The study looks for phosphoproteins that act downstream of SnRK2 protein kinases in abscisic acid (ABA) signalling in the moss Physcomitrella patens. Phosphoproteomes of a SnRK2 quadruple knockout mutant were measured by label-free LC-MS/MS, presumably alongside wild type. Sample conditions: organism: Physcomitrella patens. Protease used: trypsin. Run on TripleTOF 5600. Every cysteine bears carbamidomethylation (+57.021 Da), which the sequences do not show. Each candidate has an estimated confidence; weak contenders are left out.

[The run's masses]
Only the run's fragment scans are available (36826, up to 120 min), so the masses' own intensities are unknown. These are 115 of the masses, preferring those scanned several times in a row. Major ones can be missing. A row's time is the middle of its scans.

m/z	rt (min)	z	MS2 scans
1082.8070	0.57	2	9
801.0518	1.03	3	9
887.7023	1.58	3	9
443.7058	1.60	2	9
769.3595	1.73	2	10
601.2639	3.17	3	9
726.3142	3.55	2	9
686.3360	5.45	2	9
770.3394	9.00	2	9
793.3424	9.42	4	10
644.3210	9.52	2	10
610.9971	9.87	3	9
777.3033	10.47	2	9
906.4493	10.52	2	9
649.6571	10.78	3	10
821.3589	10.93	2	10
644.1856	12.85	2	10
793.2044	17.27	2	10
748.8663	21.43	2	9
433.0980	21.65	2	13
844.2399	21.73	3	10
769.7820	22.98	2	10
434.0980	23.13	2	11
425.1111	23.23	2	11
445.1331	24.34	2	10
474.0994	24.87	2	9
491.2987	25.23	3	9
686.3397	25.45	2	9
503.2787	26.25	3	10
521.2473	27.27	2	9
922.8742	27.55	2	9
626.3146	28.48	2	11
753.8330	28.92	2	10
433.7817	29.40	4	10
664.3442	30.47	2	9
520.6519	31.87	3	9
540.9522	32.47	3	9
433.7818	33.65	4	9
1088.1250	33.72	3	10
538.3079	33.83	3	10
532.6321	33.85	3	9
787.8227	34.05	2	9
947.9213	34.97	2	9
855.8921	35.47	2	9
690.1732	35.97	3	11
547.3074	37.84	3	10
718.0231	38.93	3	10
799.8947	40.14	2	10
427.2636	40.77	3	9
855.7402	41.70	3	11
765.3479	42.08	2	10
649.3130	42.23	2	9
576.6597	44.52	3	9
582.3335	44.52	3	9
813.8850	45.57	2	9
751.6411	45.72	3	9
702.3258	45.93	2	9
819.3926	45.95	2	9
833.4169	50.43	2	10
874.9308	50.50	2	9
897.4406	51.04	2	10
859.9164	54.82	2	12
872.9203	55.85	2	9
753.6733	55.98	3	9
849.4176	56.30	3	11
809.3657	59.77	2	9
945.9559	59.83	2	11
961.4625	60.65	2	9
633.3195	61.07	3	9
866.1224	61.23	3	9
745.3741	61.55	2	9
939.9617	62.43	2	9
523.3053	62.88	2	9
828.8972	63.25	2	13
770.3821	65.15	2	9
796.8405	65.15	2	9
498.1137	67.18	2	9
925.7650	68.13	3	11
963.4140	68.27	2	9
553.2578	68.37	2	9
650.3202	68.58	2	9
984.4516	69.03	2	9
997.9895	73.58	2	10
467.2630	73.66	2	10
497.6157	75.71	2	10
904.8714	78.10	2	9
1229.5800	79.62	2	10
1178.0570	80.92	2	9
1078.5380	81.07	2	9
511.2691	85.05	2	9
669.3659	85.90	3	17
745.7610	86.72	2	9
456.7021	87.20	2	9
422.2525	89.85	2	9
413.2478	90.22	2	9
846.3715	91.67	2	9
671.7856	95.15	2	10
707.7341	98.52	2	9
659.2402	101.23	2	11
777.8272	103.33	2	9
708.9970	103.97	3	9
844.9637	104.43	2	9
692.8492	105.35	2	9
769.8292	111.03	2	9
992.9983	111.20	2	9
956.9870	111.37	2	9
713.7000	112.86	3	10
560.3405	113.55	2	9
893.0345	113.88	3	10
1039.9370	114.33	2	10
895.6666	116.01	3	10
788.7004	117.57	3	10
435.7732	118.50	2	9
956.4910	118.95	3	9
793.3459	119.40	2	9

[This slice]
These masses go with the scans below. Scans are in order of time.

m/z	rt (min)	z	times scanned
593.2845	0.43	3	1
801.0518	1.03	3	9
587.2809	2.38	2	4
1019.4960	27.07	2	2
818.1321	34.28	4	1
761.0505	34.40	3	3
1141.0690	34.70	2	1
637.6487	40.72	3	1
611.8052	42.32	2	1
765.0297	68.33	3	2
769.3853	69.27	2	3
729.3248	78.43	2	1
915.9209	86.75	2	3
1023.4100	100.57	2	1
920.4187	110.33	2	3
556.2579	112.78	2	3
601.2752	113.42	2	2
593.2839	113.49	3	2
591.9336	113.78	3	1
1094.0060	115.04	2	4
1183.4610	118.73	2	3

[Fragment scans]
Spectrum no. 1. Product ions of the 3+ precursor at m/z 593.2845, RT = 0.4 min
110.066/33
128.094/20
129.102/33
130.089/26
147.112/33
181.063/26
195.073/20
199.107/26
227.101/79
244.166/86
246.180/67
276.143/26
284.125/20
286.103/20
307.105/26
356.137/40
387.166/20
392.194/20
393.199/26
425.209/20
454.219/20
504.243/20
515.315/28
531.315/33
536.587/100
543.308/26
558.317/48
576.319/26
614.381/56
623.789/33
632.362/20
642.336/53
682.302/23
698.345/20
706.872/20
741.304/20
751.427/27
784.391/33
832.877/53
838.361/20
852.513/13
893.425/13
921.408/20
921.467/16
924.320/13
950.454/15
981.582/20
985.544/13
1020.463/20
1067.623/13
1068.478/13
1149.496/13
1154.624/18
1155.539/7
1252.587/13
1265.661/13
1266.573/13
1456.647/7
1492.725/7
Peak labels:
* 147.11 = y1 +K
* 246.18 = y2 +V
* 425.21 = y7^2
* 950.45 = y8 +T
* 1252.59 = y12
* 832.88 = y16^2
* 129.10 = y1-H2O
* 130.09 = y1-NH3
* 515.32 = y5-H3PO4
* 614.38 = y6-H3PO4
* 1154.62 = y12-H3PO4
* 642.34 = y13-H3PO4^2
* 682.30 = b7-H2O
* 284.13 = int(GPE)
Assignment: LGPEESSGATHVS[Phospho]TVVK [0.80] / LGPEESSGATHVST[Phospho]VVK [0.20]

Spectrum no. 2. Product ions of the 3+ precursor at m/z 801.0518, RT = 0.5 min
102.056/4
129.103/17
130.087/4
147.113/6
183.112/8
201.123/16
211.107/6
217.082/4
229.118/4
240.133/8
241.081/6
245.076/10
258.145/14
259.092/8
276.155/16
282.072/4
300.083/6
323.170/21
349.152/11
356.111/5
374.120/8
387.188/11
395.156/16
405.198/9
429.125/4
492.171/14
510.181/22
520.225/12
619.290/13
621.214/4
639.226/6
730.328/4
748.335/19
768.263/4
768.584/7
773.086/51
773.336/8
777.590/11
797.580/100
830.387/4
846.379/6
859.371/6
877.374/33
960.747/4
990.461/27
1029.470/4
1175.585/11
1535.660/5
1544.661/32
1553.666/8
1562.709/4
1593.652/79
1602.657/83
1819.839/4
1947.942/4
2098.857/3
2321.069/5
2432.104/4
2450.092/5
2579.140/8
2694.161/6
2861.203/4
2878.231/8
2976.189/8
Peak labels: no assignments
Assignment: unidentified

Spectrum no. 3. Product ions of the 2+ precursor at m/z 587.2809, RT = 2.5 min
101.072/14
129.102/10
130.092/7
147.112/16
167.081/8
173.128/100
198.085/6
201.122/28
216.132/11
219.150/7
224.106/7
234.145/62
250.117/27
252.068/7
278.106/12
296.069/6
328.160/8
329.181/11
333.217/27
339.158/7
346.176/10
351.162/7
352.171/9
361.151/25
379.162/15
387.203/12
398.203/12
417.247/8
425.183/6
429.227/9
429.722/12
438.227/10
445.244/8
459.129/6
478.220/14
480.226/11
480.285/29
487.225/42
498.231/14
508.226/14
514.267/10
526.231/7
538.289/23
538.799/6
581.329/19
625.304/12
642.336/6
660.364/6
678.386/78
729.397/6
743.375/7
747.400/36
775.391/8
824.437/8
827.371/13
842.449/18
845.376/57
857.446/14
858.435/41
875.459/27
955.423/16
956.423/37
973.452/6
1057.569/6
Peak labels:
* 147.11 = y1 +K
* 234.15 = y2 +S
* 333.22 = y3 +V
* 480.29 = y4 +F
* 581.33 = y5 +T
* 678.39 = y6 +P
* 845.38 = y7 +S[Phospho]
* 973.45 = y8 +Q
* 487.23 = y8^2
* 201.12 = b2 +SL
* 329.18 = b3 +Q
* 129.10 = y1-H2O
* 216.13 = y2-H2O
* 660.36 = y6-H2O
* 747.40 = y7-H3PO4
* 827.37 = y7-H2O
* 875.46 = y8-H3PO4
* 955.42 = y8-H2O
* 956.42 = y8-NH3
* 438.23 = y8-H3PO4^2
* 478.22 = y8-H2O^2
* 398.20 = b4-H3PO4
* 743.38 = b7-H3PO4
* 842.45 = b8-H3PO4
* 173.13 = a2
* 538.29 = parent-H3PO4^2
* 346.18 = int(PTF)
* 445.24 = int(PTFV)
* 101.07 = imm. Q
Assignment: SLQS[Phospho]PTFVSK [0.99]

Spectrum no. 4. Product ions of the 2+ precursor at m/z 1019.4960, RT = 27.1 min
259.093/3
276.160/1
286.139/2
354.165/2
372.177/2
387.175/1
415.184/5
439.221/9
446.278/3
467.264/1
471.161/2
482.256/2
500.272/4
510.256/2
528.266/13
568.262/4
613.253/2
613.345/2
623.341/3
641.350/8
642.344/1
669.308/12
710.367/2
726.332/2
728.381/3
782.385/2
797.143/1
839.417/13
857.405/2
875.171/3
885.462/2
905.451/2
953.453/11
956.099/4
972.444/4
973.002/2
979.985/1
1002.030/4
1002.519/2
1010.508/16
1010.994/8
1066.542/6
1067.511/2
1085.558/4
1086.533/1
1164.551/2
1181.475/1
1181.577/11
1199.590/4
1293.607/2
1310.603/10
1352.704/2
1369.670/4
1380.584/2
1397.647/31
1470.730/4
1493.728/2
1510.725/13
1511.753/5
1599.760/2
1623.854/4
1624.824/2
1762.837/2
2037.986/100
Peak labels:
* 276.16 = y2 +EK
* 439.22 = y3 +Y
* 568.26 = y4 +E
* 669.31 = y5 +T
* 782.39 = y6 +L
* 839.42 = y7 +G
* 953.45 = y8 +N
* 1066.54 = y9 +L
* 1181.58 = y10 +D
* 1310.60 = y11 +E
* 1397.65 = y12 +S
* 1510.73 = y13 +I
* 286.14 = b3 +GVE
* 415.18 = b4 +E
* 528.27 = b5 +I
* 641.35 = b6 +I
* 728.38 = b7 +S
* 972.44 = b9 +ED
* 1199.59 = b11 +LN
* 1369.67 = b13 +GL
* 1470.73 = b14 +T
* 1599.76 = b15 +E
* 1762.84 = b16 +Y
* 1164.55 = y10-NH3
* 1293.61 = y11-NH3
* 1493.73 = y13-NH3
* 510.26 = b5-H2O
* 623.34 = b6-H2O
* 710.37 = b7-H2O
* 1067.51 = b10-H2O
* 500.27 = a5
* 1010.51 = parent-H2O^2
* 1010.99 = parent-NH3^2
* 2037.99 = parent
* 259.09 = int(EE)
* 354.17 = int(EEI-H2O)
* 372.18 = int(EEI)
Assignment: GVEEIISEDLNGLTEYEK [0.99]

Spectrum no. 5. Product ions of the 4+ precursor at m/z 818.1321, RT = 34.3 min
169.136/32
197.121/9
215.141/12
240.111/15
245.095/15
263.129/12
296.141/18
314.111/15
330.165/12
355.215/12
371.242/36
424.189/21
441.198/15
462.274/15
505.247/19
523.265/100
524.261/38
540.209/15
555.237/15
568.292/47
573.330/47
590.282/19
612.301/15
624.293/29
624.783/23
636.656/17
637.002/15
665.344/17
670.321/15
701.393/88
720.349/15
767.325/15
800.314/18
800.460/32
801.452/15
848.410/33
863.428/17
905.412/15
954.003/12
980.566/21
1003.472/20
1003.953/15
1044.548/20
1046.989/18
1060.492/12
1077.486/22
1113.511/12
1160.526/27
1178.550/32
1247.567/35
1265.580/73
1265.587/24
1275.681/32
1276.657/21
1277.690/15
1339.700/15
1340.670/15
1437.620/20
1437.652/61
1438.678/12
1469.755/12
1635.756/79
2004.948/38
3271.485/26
Peak labels:
* 371.24 = y3 +PVR
* 573.33 = y5 +TT
* 701.39 = y6 +Q
* 800.46 = y7 +V
* 1044.55 = y9 +PM[Oxidation]
* 1437.65 = y12 +PES[Phospho]
* 2004.95 = y17
* 296.14 = b3 +HTG
* 424.19 = b4 +Q
* 523.27 = b5 +V
* 848.41 = b8 +PVE
* 1077.49 = b10 +DN
* 1178.55 = b11 +T
* 1265.58 = b12 +S
* 1438.68 = y26-H3PO4^2
* 505.25 = b5-H2O
* 1160.53 = b11-H2O
* 1247.57 = b12-H2O
* 624.29 = b12-H2O^2
* 624.78 = b12-NH3^2
* 245.10 = int(PM[Oxidation])
* 441.20 = int(PVED)
Assignment: HTGQVPVEDNTSPVIEEPES[Phospho]PM[Oxidation]VQTTPVR [0.90]

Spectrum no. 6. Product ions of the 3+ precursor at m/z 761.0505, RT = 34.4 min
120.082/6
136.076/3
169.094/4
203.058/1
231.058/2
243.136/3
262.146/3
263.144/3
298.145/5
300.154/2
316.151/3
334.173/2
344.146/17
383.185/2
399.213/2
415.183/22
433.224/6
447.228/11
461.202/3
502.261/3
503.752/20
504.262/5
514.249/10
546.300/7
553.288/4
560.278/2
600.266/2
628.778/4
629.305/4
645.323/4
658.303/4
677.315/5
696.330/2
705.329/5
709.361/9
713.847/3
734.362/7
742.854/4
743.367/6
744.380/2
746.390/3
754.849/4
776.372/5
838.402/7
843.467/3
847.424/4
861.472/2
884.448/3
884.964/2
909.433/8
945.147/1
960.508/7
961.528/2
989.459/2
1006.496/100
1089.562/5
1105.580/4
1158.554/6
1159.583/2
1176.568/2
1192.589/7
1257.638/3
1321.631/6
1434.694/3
Peak labels:
* 447.23 = y4
* 546.30 = y5 +V
* 709.36 = y6 +Y
* 838.40 = y7 +E
* 909.43 = y8 +A
* 1006.50 = y9 +P
* 503.75 = y9^2
* 1105.58 = y10 +V
* 553.29 = y10^2
* 1192.59 = y11 +S
* 1321.63 = y12 +E
* 1434.69 = y13 +L
* 884.45 = y16^2 +YVA
* 231.06 = b2 +DD
* 344.15 = b3 +L
* 415.18 = b4 +A
* 514.25 = b5 +V
* 677.32 = b6 +Y
* 776.37 = b7 +V
* 847.42 = b8 +A
* 960.51 = b9 +L
* 1089.56 = b10 +E
* 1176.57 = b11 +S
* 989.46 = y9-NH3
* 744.38 = y14-H2O^2
* 1158.55 = b11-H2O
* 1257.64 = b12-H2O
* 316.15 = a3
* 300.15 = int(DLA)
* 334.17 = int(AVY)
* 461.20 = int(PAEY)
* 136.08 = imm. Y
Assignment: DDLAVYVALESVPAEYVNASR [0.99]

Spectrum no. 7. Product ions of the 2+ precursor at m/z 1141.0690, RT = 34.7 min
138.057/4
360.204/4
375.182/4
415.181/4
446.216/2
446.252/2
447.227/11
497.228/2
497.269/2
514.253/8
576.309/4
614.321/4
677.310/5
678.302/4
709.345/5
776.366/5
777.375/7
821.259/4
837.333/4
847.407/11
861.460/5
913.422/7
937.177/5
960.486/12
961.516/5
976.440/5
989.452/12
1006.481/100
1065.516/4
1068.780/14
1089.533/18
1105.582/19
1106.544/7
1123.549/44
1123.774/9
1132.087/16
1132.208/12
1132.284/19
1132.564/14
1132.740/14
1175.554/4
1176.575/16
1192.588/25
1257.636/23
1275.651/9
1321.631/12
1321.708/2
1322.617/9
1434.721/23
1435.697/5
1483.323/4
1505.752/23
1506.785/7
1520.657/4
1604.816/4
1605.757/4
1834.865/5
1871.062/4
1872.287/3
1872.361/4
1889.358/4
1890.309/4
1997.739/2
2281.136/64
Same neutral mass as scan 6, in a different charge state and at about the same time. Recurring here: that scan's b9, b11, y4, y9, y10, y11, y12 and y13.
Peak labels:
* 447.23 = y4
* 1006.48 = y9
* 1105.58 = y10 +V
* 1192.59 = y11 +S
* 1321.63 = y12 +E
* 1434.72 = y13 +L
* 1505.75 = y14 +A
* 1604.82 = y15 +V
* 415.18 = b4
* 514.25 = b5 +V
* 677.31 = b6 +Y
* 776.37 = b7 +V
* 847.41 = b8 +A
* 960.49 = b9 +L
* 1089.53 = b10 +E
* 1176.58 = b11 +S
* 1275.65 = b12 +V
* 1834.87 = b17
* 989.45 = y9-NH3
* 1175.55 = y11-NH3
* 709.35 = y13-NH3^2
* 1257.64 = b12-H2O
* 1132.09 = parent-H2O^2
* 1132.56 = parent-NH3^2
Assignment: DDLAVYVALESVPAEYVNASR [0.99]

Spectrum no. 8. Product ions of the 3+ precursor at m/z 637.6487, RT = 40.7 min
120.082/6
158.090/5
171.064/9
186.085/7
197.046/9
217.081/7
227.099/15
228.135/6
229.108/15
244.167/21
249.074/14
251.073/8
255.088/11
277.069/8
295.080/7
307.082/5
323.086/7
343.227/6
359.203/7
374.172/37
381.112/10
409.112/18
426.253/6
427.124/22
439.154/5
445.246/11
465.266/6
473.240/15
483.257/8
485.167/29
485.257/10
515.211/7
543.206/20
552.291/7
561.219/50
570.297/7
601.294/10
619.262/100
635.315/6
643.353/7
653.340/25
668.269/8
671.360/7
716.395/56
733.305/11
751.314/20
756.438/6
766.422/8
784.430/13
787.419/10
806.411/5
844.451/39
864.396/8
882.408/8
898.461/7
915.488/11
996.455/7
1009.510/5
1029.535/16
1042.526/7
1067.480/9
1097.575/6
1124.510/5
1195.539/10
Peak labels:
* 244.17 = y2 +PK
* 716.40 = y6
* 844.45 = y8 +GA
* 915.49 = y9 +A
* 1029.54 = y10 +N
* 668.27 = b6
* 882.41 = b8 +TL
* 996.46 = b9 +N
* 1067.48 = b10 +A
* 1124.51 = b11 +G
* 1195.54 = b12 +A
* 426.25 = b4-H3PO4
* 570.30 = b6-H3PO4
* 751.31 = b7-H2O
* 784.43 = b8-H3PO4
* 864.40 = b8-H2O
* 898.46 = b9-H3PO4
* 485.26 = b10-H3PO4^2
* 1097.58 = b12-H3PO4
* 374.17 = int(PEF)
* 473.24 = int(PEFV)
* 120.08 = imm. F
Assignment: RSLS[Phospho]GSTLNAGAPEFVPK [0.50] / RS[Phospho]LSGSTLNAGAPEFVPK [0.35] / RSLSGS[Phospho]TLNAGAPEFVPK [0.10]

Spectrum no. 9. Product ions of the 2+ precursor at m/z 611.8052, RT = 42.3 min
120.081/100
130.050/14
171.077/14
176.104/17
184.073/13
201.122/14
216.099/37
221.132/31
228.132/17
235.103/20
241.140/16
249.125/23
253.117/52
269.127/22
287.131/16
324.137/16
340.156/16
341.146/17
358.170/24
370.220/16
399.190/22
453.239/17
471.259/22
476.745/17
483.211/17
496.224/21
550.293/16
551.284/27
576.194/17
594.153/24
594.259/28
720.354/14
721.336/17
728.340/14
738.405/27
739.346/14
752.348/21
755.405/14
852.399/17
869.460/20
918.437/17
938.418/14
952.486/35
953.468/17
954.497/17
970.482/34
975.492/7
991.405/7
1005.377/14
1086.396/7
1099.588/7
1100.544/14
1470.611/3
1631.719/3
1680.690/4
Peak labels:
* 253.12 = y2 +FS
* 752.35 = y7
* 216.10 = b2 +NT
* 287.13 = b3 +A
* 358.17 = b4 +A
* 471.26 = b5 +L
* 869.46 = b9
* 970.48 = b10 +T
* 235.10 = y2-H2O
* 269.13 = b3-H2O
* 340.16 = b4-H2O
* 341.15 = b4-NH3
* 453.24 = b5-H2O
* 739.35 = b8-NH3
* 952.49 = b10-H2O
* 953.47 = b10-NH3
* 1100.54 = b11-NH3
* 228.13 = int(LN)
* 120.08 = imm. F
Assignment: NTAALNGNITFS [0.99]

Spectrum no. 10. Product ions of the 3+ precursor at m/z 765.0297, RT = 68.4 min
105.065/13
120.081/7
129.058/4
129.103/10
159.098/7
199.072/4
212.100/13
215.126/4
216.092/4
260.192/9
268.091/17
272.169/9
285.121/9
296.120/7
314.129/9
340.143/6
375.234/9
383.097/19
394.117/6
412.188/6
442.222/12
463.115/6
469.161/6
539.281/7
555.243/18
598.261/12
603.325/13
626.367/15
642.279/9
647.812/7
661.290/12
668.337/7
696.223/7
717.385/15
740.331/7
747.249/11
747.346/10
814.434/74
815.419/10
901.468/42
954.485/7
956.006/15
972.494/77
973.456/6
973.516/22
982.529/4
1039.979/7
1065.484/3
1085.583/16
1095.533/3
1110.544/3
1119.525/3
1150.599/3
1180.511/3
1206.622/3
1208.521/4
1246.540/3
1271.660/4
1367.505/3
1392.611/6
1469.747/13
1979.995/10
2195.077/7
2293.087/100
Peak labels:
* 260.19 = y2 +LK
* 603.33 = y5 +VED
* 717.39 = y6 +N
* 814.43 = y7 +P
* 901.47 = y8 +S
* 972.49 = y9 +A
* 1085.58 = y10 +L
* 1271.66 = y11 +W
* 1469.75 = y13 +PT
* 956.01 = y17^2
* 383.10 = b3 +SQS[Phospho]
* 696.22 = b6 +PES
* 1208.52 = b10
* 661.29 = b11^2 +L
* 1392.61 = b12 +A
* 740.33 = b13^2 +S
* 129.10 = y1-H2O
* 442.22 = y8-H2O^2
* 954.49 = y9-H2O
* 1980.00 = y18-H3PO4
* 199.07 = b2-NH3
* 285.12 = b3-H3PO4
* 463.12 = b4-NH3
* 1065.48 = b19-NH3^2
* 539.28 = int(PESKP)
* 555.24 = int(PNVED)
Assignment: SQS[Phospho]PESKPTWLASPNVEDLK [0.90] / S[Phospho]QSPESKPTWLASPNVEDLK [0.10]

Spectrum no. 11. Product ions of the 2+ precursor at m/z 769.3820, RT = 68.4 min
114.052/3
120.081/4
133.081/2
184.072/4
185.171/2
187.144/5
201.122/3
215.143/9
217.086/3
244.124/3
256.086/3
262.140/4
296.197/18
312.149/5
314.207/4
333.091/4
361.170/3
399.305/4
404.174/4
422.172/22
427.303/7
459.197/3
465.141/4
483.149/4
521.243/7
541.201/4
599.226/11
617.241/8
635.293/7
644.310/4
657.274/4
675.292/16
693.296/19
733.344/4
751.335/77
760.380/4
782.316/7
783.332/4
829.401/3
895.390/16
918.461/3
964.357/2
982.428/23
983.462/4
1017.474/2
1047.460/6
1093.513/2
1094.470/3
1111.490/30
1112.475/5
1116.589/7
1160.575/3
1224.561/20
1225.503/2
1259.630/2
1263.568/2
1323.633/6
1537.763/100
Peak labels:
* 262.14 = y2 +DK
* 422.17 = y3 +C
* 521.24 = y4 +V
* 635.29 = y5 +N
* 782.32 = y6 +M[Oxidation]
* 895.39 = y7 +L
* 982.43 = y8 +S
* 1111.49 = y9 +E
* 1224.56 = y10 +I
* 1323.63 = y11 +V
* 215.14 = b2 +IT
* 314.21 = b3 +V
* 1116.59 = b10
* 244.12 = y2-H2O
* 1094.47 = y9-NH3
* 1259.63 = y11-CH4SO
* 296.20 = b3-H2O
* 187.14 = a2
* 760.38 = parent-H2O^2
* 1537.76 = parent
Assignment: ITVIESLM[Oxidation]NVCDK [0.99]

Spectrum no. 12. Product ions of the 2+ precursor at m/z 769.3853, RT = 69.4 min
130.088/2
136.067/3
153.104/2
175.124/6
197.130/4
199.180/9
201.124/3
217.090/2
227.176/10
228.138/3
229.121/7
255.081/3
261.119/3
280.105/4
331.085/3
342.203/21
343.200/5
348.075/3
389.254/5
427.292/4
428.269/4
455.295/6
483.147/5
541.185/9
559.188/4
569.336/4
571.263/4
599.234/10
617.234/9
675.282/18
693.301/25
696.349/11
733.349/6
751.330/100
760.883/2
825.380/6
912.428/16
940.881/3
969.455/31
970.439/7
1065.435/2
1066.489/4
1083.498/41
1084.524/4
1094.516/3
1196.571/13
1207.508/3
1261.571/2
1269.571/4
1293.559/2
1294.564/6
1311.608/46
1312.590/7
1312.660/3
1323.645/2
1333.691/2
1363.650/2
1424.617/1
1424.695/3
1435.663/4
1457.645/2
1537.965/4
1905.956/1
Peak labels:
* 389.25 = y3 +LTR
* 696.35 = y5 +CF
* 825.38 = y6 +E
* 912.43 = y7 +S
* 969.46 = y8 +G
* 1083.50 = y9 +N
* 1196.57 = y10 +I
* 1311.61 = y11 +D
* 1424.70 = y12 +I
* 227.18 = b2 +II
* 342.20 = b3 +D
* 455.30 = b4 +I
* 569.34 = b5 +N
* 1363.65 = b12
* 1294.56 = y11-NH3
* 199.18 = a2
* 427.29 = a4
* 760.88 = parent-NH3^2
* 201.12 = int(ID-CO)
* 229.12 = int(ID)
Assignment: IIDINGSECFLTR [0.99]

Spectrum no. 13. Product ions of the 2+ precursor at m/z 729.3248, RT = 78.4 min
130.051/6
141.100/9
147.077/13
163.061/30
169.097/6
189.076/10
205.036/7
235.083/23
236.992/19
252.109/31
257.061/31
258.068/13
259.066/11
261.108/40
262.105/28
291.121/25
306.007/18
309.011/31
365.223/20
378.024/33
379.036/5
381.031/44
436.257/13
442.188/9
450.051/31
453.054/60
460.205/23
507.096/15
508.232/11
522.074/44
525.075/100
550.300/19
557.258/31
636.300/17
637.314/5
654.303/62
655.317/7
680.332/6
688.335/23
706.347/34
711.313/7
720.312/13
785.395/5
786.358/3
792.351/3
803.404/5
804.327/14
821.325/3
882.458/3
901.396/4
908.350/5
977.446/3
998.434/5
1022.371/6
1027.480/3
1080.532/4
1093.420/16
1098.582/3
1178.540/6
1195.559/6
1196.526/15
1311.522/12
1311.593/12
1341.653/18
Peak labels:
* 147.08 = y1 +Q
* 262.11 = y2 +D
* 460.21 = y4 +PT
* 557.26 = y5 +P
* 654.30 = y6 +P
* 908.35 = y8 +SS[Phospho]
* 1022.37 = y9 +N
* 1093.42 = y10 +A
* 169.10 = b2 +AP
* 365.22 = b4 +PV
* 436.26 = b5 +A
* 550.30 = b6 +N
* 804.33 = b8 +SS[Phospho]
* 901.40 = b9 +P
* 998.43 = b10 +P
* 1196.53 = b12 +PT
* 130.05 = y1-NH3
* 442.19 = y4-H2O
* 636.30 = y6-H2O
* 706.35 = b8-H3PO4
* 803.40 = b9-H3PO4
* 1178.54 = b12-H2O
* 141.10 = a2
* 680.33 = parent-H3PO4^2
* 720.31 = parent-H2O^2
Assignment: APPVANSS[Phospho]PPPTDQ [0.50] / APPVANS[Phospho]SPPPTDQ [0.40]

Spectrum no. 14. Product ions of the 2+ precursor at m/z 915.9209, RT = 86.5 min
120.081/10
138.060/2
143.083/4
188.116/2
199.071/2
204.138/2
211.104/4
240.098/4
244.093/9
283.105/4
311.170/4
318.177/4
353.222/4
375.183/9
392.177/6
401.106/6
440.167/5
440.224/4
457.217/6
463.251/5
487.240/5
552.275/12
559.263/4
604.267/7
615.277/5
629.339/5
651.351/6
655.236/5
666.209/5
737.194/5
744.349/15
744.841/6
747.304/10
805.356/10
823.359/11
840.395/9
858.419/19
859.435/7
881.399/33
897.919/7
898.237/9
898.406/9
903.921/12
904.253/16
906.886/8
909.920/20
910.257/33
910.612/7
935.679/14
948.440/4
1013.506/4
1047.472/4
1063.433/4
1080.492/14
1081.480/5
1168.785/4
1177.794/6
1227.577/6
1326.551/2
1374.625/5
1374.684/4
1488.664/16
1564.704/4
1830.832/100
Peak labels:
* 204.14 = y2 +GK
* 318.18 = y3 +N
* 552.28 = y5 +YA
* 651.35 = y6 +V
* 1080.49 = y10
* 1227.58 = y11 +F
* 1374.63 = y12 +F
* 1488.66 = y13 +N
* 744.84 = y13^2
* 858.42 = y16^2 +AGV
* 244.09 = b3 +DAG
* 604.27 = b6 +VNF
* 948.44 = y9-NH3
* 1830.83 = parent
* 120.08 = imm. F
Assignment: DAGVNFFDNAEVYANGK [0.99]

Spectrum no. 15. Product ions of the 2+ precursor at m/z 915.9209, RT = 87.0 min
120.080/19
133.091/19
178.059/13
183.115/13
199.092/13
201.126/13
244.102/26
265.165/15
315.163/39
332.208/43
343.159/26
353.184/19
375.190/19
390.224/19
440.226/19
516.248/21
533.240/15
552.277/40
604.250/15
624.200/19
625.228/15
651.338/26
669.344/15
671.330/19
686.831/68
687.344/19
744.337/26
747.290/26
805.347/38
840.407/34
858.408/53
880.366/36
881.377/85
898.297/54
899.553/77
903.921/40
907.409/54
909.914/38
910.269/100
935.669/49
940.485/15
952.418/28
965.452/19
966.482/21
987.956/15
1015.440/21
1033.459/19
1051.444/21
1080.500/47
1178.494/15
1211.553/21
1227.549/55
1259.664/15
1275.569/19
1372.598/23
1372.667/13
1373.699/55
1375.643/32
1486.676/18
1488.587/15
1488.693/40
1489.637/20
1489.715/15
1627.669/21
The same precursor as scan 14 and at about the same time. The peaks in common include scan 14's y5, y6, y10, y13 and y16^2.
Peak labels:
* 552.28 = y5
* 651.34 = y6 +V
* 965.45 = y9 +NAE
* 1080.50 = y10 +D
* 1227.55 = y11 +F
* 1488.69 = y13 +NF
* 858.41 = y16^2 +AGV
* 343.16 = b4
* 1051.44 = b10
* 315.16 = a4
* 907.41 = parent-NH3^2
* 120.08 = imm. F
Assignment: DAGVNFFDNAEVYANGK [0.99]

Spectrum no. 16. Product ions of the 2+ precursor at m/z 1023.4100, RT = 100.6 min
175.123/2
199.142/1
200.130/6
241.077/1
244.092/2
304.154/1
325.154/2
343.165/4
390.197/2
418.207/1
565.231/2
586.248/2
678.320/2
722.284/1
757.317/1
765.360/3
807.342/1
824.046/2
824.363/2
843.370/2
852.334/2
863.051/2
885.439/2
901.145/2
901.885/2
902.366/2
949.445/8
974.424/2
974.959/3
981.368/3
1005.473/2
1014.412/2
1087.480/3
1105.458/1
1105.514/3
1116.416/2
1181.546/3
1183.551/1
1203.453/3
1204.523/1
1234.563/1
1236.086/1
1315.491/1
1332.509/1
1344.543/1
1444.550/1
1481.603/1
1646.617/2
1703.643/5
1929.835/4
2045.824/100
Peak labels:
* 418.21 = y3 +NER
* 565.23 = y4 +M[Oxidation]
* 678.32 = y5 +L
* 765.36 = y6 +S
* 949.45 = y8 +PS
* 1203.45 = y10 +SS[Phospho]
* 1332.51 = y11 +E
* 1646.62 = y14 +GEQ
* 1703.64 = y15 +G
* 852.33 = y15^2
* 244.09 = b2 +NE
* 343.17 = b3 +V
* 586.25 = b6 +GGE
* 1481.60 = b14
* 885.44 = y8-CH4SO
* 1105.51 = y10-H3PO4
* 1315.49 = y11-NH3
* 722.28 = y12-NH3^2
* 325.15 = b3-H2O
* 974.42 = parent-H3PO4^2
* 1014.41 = parent-H2O^2
* 2045.82 = parent
Assignment: NEVGGEQESS[Phospho]PSSLM[Oxidation]NER [0.75] / NEVGGEQES[Phospho]SPSSLM[Oxidation]NER [0.20]

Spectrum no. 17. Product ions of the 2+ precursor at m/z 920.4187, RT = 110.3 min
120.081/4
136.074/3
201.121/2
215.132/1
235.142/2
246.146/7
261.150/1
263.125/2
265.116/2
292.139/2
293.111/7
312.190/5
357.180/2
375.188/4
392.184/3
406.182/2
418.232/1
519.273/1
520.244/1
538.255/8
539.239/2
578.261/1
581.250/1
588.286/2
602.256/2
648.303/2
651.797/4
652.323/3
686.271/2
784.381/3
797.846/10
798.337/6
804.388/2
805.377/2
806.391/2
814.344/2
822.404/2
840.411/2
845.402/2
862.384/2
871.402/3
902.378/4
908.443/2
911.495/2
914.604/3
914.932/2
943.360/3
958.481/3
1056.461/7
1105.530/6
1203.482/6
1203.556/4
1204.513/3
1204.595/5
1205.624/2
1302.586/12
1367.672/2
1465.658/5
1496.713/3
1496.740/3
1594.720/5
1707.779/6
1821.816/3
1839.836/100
Peak labels:
* 246.15 = y2 +IN
* 375.19 = y3 +E
* 538.26 = y4 +Y
* 784.38 = y6 +FV
* 686.27 = b7
* 943.36 = b9 +QE
* 1056.46 = b10 +L
* 602.26 = b11^2 +F
* 1302.59 = b12 +V
* 651.80 = b12^2
* 1465.66 = b13 +Y
* 1594.72 = b14 +E
* 797.85 = b14^2
* 1707.78 = b15 +I
* 357.18 = y3-H2O
* 520.24 = y4-H2O
* 588.29 = b7-H3PO4
* 845.40 = b9-H3PO4
* 958.48 = b10-H3PO4
* 1105.53 = b11-H3PO4
* 1204.60 = b12-H3PO4
* 1367.67 = b13-H3PO4
* 1496.71 = b14-H3PO4
* 1839.84 = parent
* 292.14 = int(PGH)
* 392.18 = int(VYE)
* 120.08 = imm. F
* 136.07 = imm. Y
Assignment: GAS[Phospho]PGHVQELFVYEIN [0.99]

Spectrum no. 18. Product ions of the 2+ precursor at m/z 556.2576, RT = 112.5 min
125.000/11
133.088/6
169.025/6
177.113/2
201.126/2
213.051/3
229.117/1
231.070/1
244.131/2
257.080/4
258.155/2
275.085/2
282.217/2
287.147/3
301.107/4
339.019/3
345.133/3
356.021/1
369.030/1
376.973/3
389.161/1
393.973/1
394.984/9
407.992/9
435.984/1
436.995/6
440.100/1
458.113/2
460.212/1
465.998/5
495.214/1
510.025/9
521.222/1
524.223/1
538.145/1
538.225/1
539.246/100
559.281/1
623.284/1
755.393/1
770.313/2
Peak labels:
* 524.22 = y4
* 623.28 = y5 +V
* 770.31 = y6 +M[Oxidation]
* 229.12 = b2 +DI
* 258.16 = y2-CH4SO
* 460.21 = y4-CH4SO
* 559.28 = y5-CH4SO
* 201.13 = a2
Assignment: DIIM[Oxidation]VSDM[Oxidation]R [0.90]

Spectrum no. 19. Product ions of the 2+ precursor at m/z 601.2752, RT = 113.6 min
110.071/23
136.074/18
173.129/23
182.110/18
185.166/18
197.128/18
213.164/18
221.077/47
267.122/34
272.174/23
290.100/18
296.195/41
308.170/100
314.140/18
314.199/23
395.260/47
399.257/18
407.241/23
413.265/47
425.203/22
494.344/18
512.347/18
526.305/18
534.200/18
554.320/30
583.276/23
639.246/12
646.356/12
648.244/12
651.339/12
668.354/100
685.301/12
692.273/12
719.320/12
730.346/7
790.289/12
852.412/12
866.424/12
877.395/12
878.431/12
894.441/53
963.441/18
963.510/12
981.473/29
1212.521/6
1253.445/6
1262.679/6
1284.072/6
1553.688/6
Peak labels:
* 221.08 = y2 +SD
* 534.20 = y5 +PES
* 648.24 = y6 +N
* 308.17 = b3 +AVH
* 407.24 = b4 +V
* 554.32 = b5 +F
* 668.35 = b6 +N
* 894.44 = b8 +PE
* 981.47 = b9 +S
* 290.10 = y3-H2O
* 110.07 = imm. H
Assignment: AVHVFNPESSD [0.99]

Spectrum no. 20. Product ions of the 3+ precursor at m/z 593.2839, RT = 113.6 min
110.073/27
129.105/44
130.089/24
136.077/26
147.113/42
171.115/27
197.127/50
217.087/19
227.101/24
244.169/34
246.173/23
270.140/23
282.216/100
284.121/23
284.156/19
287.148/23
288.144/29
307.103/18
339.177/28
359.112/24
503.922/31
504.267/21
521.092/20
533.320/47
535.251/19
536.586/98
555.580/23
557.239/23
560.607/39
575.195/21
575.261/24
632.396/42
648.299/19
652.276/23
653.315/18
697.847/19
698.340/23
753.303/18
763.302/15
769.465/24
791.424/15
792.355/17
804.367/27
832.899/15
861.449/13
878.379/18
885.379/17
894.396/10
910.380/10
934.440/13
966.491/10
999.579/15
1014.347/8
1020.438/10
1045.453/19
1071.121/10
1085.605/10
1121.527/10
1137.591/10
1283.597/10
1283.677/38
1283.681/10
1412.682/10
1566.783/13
Peak labels:
* 147.11 = y1 +K
* 533.32 = y5
* 632.40 = y6 +V
* 769.47 = y7 +H
* 1085.61 = y11
* 804.37 = y15^2
* 536.59 = y15^3
* 171.12 = b2 +LG
* 130.09 = y1-NH3
* 1283.68 = y13-H3PO4
* 1412.68 = y14-H3PO4
* 1566.78 = y16-H3PO4
* 110.07 = imm. H
Assignment: LGPEES[Phospho]SGATHVSTVVK [0.80] / LGPEESS[Phospho]GATHVSTVVK [0.10]

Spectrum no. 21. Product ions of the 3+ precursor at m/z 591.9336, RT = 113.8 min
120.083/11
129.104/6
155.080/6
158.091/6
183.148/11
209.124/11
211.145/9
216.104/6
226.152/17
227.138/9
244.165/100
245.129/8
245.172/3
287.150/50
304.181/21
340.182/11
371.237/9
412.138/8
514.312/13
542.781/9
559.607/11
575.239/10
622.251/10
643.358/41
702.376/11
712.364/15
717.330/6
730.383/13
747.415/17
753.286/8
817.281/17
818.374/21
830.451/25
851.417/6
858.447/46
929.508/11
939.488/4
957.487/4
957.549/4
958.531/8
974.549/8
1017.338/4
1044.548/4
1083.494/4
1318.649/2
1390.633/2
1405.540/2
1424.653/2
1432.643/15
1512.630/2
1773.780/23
Peak labels:
* 244.17 = y2 +PK
* 817.28 = y7
* 304.18 = b2 +FR
* 514.31 = b4 +PL
* 643.36 = b5 +E
* 730.38 = b6 +S
* 858.45 = b7 +Q
* 1044.55 = b9 +VS
* 129.10 = y1-H2O
* 227.14 = y2-NH3
* 753.29 = y7-CH4SO
* 818.37 = y8-H3PO4
* 287.15 = b2-NH3
* 1432.64 = b13-H3PO4
* 1512.63 = b13-H2O
* 830.45 = a7
* 1773.78 = parent
* 183.15 = int(PL-CO)
* 211.15 = int(PL)
* 120.08 = imm. F
Assignment: FRPLESQVSM[Oxidation]GS[Phospho]DPK [0.90] / FRPLESQVS[Phospho]M[Oxidation]GSDPK [0.05]

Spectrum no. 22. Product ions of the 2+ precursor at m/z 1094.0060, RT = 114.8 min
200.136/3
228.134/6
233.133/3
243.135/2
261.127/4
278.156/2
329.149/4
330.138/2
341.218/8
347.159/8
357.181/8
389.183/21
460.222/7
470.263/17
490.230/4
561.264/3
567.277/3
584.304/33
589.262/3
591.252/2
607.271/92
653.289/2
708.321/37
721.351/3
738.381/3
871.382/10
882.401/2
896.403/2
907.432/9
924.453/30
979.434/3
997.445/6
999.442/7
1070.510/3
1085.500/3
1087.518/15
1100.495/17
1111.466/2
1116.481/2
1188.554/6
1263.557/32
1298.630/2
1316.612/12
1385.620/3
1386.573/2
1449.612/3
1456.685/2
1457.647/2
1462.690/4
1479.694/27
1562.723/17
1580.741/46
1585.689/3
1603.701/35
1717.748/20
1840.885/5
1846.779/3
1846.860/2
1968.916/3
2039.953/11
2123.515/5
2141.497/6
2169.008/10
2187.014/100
Peak labels:
* 347.16 = y3 +QAE
* 607.27 = y5 +PY
* 708.32 = y6 +T
* 871.38 = y7 +Y
* 999.44 = y8 +Q
* 1100.50 = y9 +T
* 1263.56 = y10 +Y
* 1449.61 = y11 +W
* 1603.70 = y13 +PG
* 1717.75 = y14 +N
* 1846.78 = y15 +E
* 228.13 = b2 +NI
* 341.22 = b3 +L
* 470.26 = b4 +E
* 584.30 = b5 +N
* 738.38 = b7 +PG
* 924.45 = b8 +W
* 1087.52 = b9 +Y
* 1188.55 = b10 +T
* 1316.61 = b11 +Q
* 1479.69 = b12 +Y
* 1580.74 = b13 +T
* 1840.89 = b15 +PY
* 1968.92 = b16 +Q
* 2039.95 = b17 +A
* 329.15 = y3-H2O
* 589.26 = y5-H2O
* 1585.69 = y13-H2O
* 567.28 = b5-NH3
* 721.35 = b7-NH3
* 907.43 = b8-NH3
* 1070.51 = b9-NH3
* 1298.63 = b11-H2O
* 1462.69 = b12-NH3
* 1562.72 = b13-H2O
* 200.14 = a2
* 1085.50 = parent-NH3^2
* 2187.01 = parent
* 243.14 = int(LE)
* 389.18 = int(PYQ)
* 460.22 = int(PYQA)
* 490.23 = int(QYTP)
Assignment: NILENPGWYTQYTPYQAE [0.99]

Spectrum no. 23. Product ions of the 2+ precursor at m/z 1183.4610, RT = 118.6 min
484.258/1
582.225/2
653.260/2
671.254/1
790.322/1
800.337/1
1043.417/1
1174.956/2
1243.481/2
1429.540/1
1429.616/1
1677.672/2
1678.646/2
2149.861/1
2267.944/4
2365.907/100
Peak labels:
* 582.23 = y5
* 653.26 = y6 +A
* 800.34 = y7 +F
* 1043.42 = y9 +NE
* 1243.48 = y11 +AE
* 1429.54 = y13 +GE
* 1677.67 = y15 +TM[Oxidation]
* 2149.86 = y21
* 790.32 = b9
* 484.26 = y5-H3PO4
* 671.25 = b8-H2O
* 1174.96 = parent-NH3^2
* 2365.91 = parent
Assignment: SESGGGDVTM[Oxidation]GEAENEFAGS[Phospho]PNK [0.90]

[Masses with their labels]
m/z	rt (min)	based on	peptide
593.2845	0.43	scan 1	LGPEESSGATHVS[Phospho]TVVK (site uncertain)
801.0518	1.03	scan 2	no label
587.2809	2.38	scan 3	SLQS[Phospho]PTFVSK
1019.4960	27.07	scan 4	GVEEIISEDLNGLTEYEK
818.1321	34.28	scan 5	HTGQVPVEDNTSPVIEEPES[Phospho]PM[Oxidation]VQTTPVR
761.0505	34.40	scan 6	DDLAVYVALESVPAEYVNASR
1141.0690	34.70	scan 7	DDLAVYVALESVPAEYVNASR
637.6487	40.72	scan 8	RSLS[Phospho]GSTLNAGAPEFVPK (site uncertain)
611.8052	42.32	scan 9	NTAALNGNITFS
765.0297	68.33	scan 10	SQS[Phospho]PESKPTWLASPNVEDLK (site uncertain)
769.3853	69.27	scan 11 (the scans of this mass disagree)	ITVIESLM[Oxidation]NVCDK
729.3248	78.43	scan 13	APPVANSS[Phospho]PPPTDQ (site uncertain)
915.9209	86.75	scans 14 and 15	DAGVNFFDNAEVYANGK
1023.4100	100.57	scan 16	NEVGGEQESS[Phospho]PSSLM[Oxidation]NER (site uncertain)
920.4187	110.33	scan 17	GAS[Phospho]PGHVQELFVYEIN
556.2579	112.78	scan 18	DIIM[Oxidation]VSDM[Oxidation]R
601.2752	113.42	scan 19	AVHVFNPESSD
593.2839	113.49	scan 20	LGPEES[Phospho]SGATHVSTVVK (site uncertain)
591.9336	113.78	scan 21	FRPLESQVSM[Oxidation]GS[Phospho]DPK (site uncertain)
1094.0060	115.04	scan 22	NILENPGWYTQYTPYQAE
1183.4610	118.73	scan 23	SESGGGDVTM[Oxidation]GEAENEFAGS[Phospho]PNK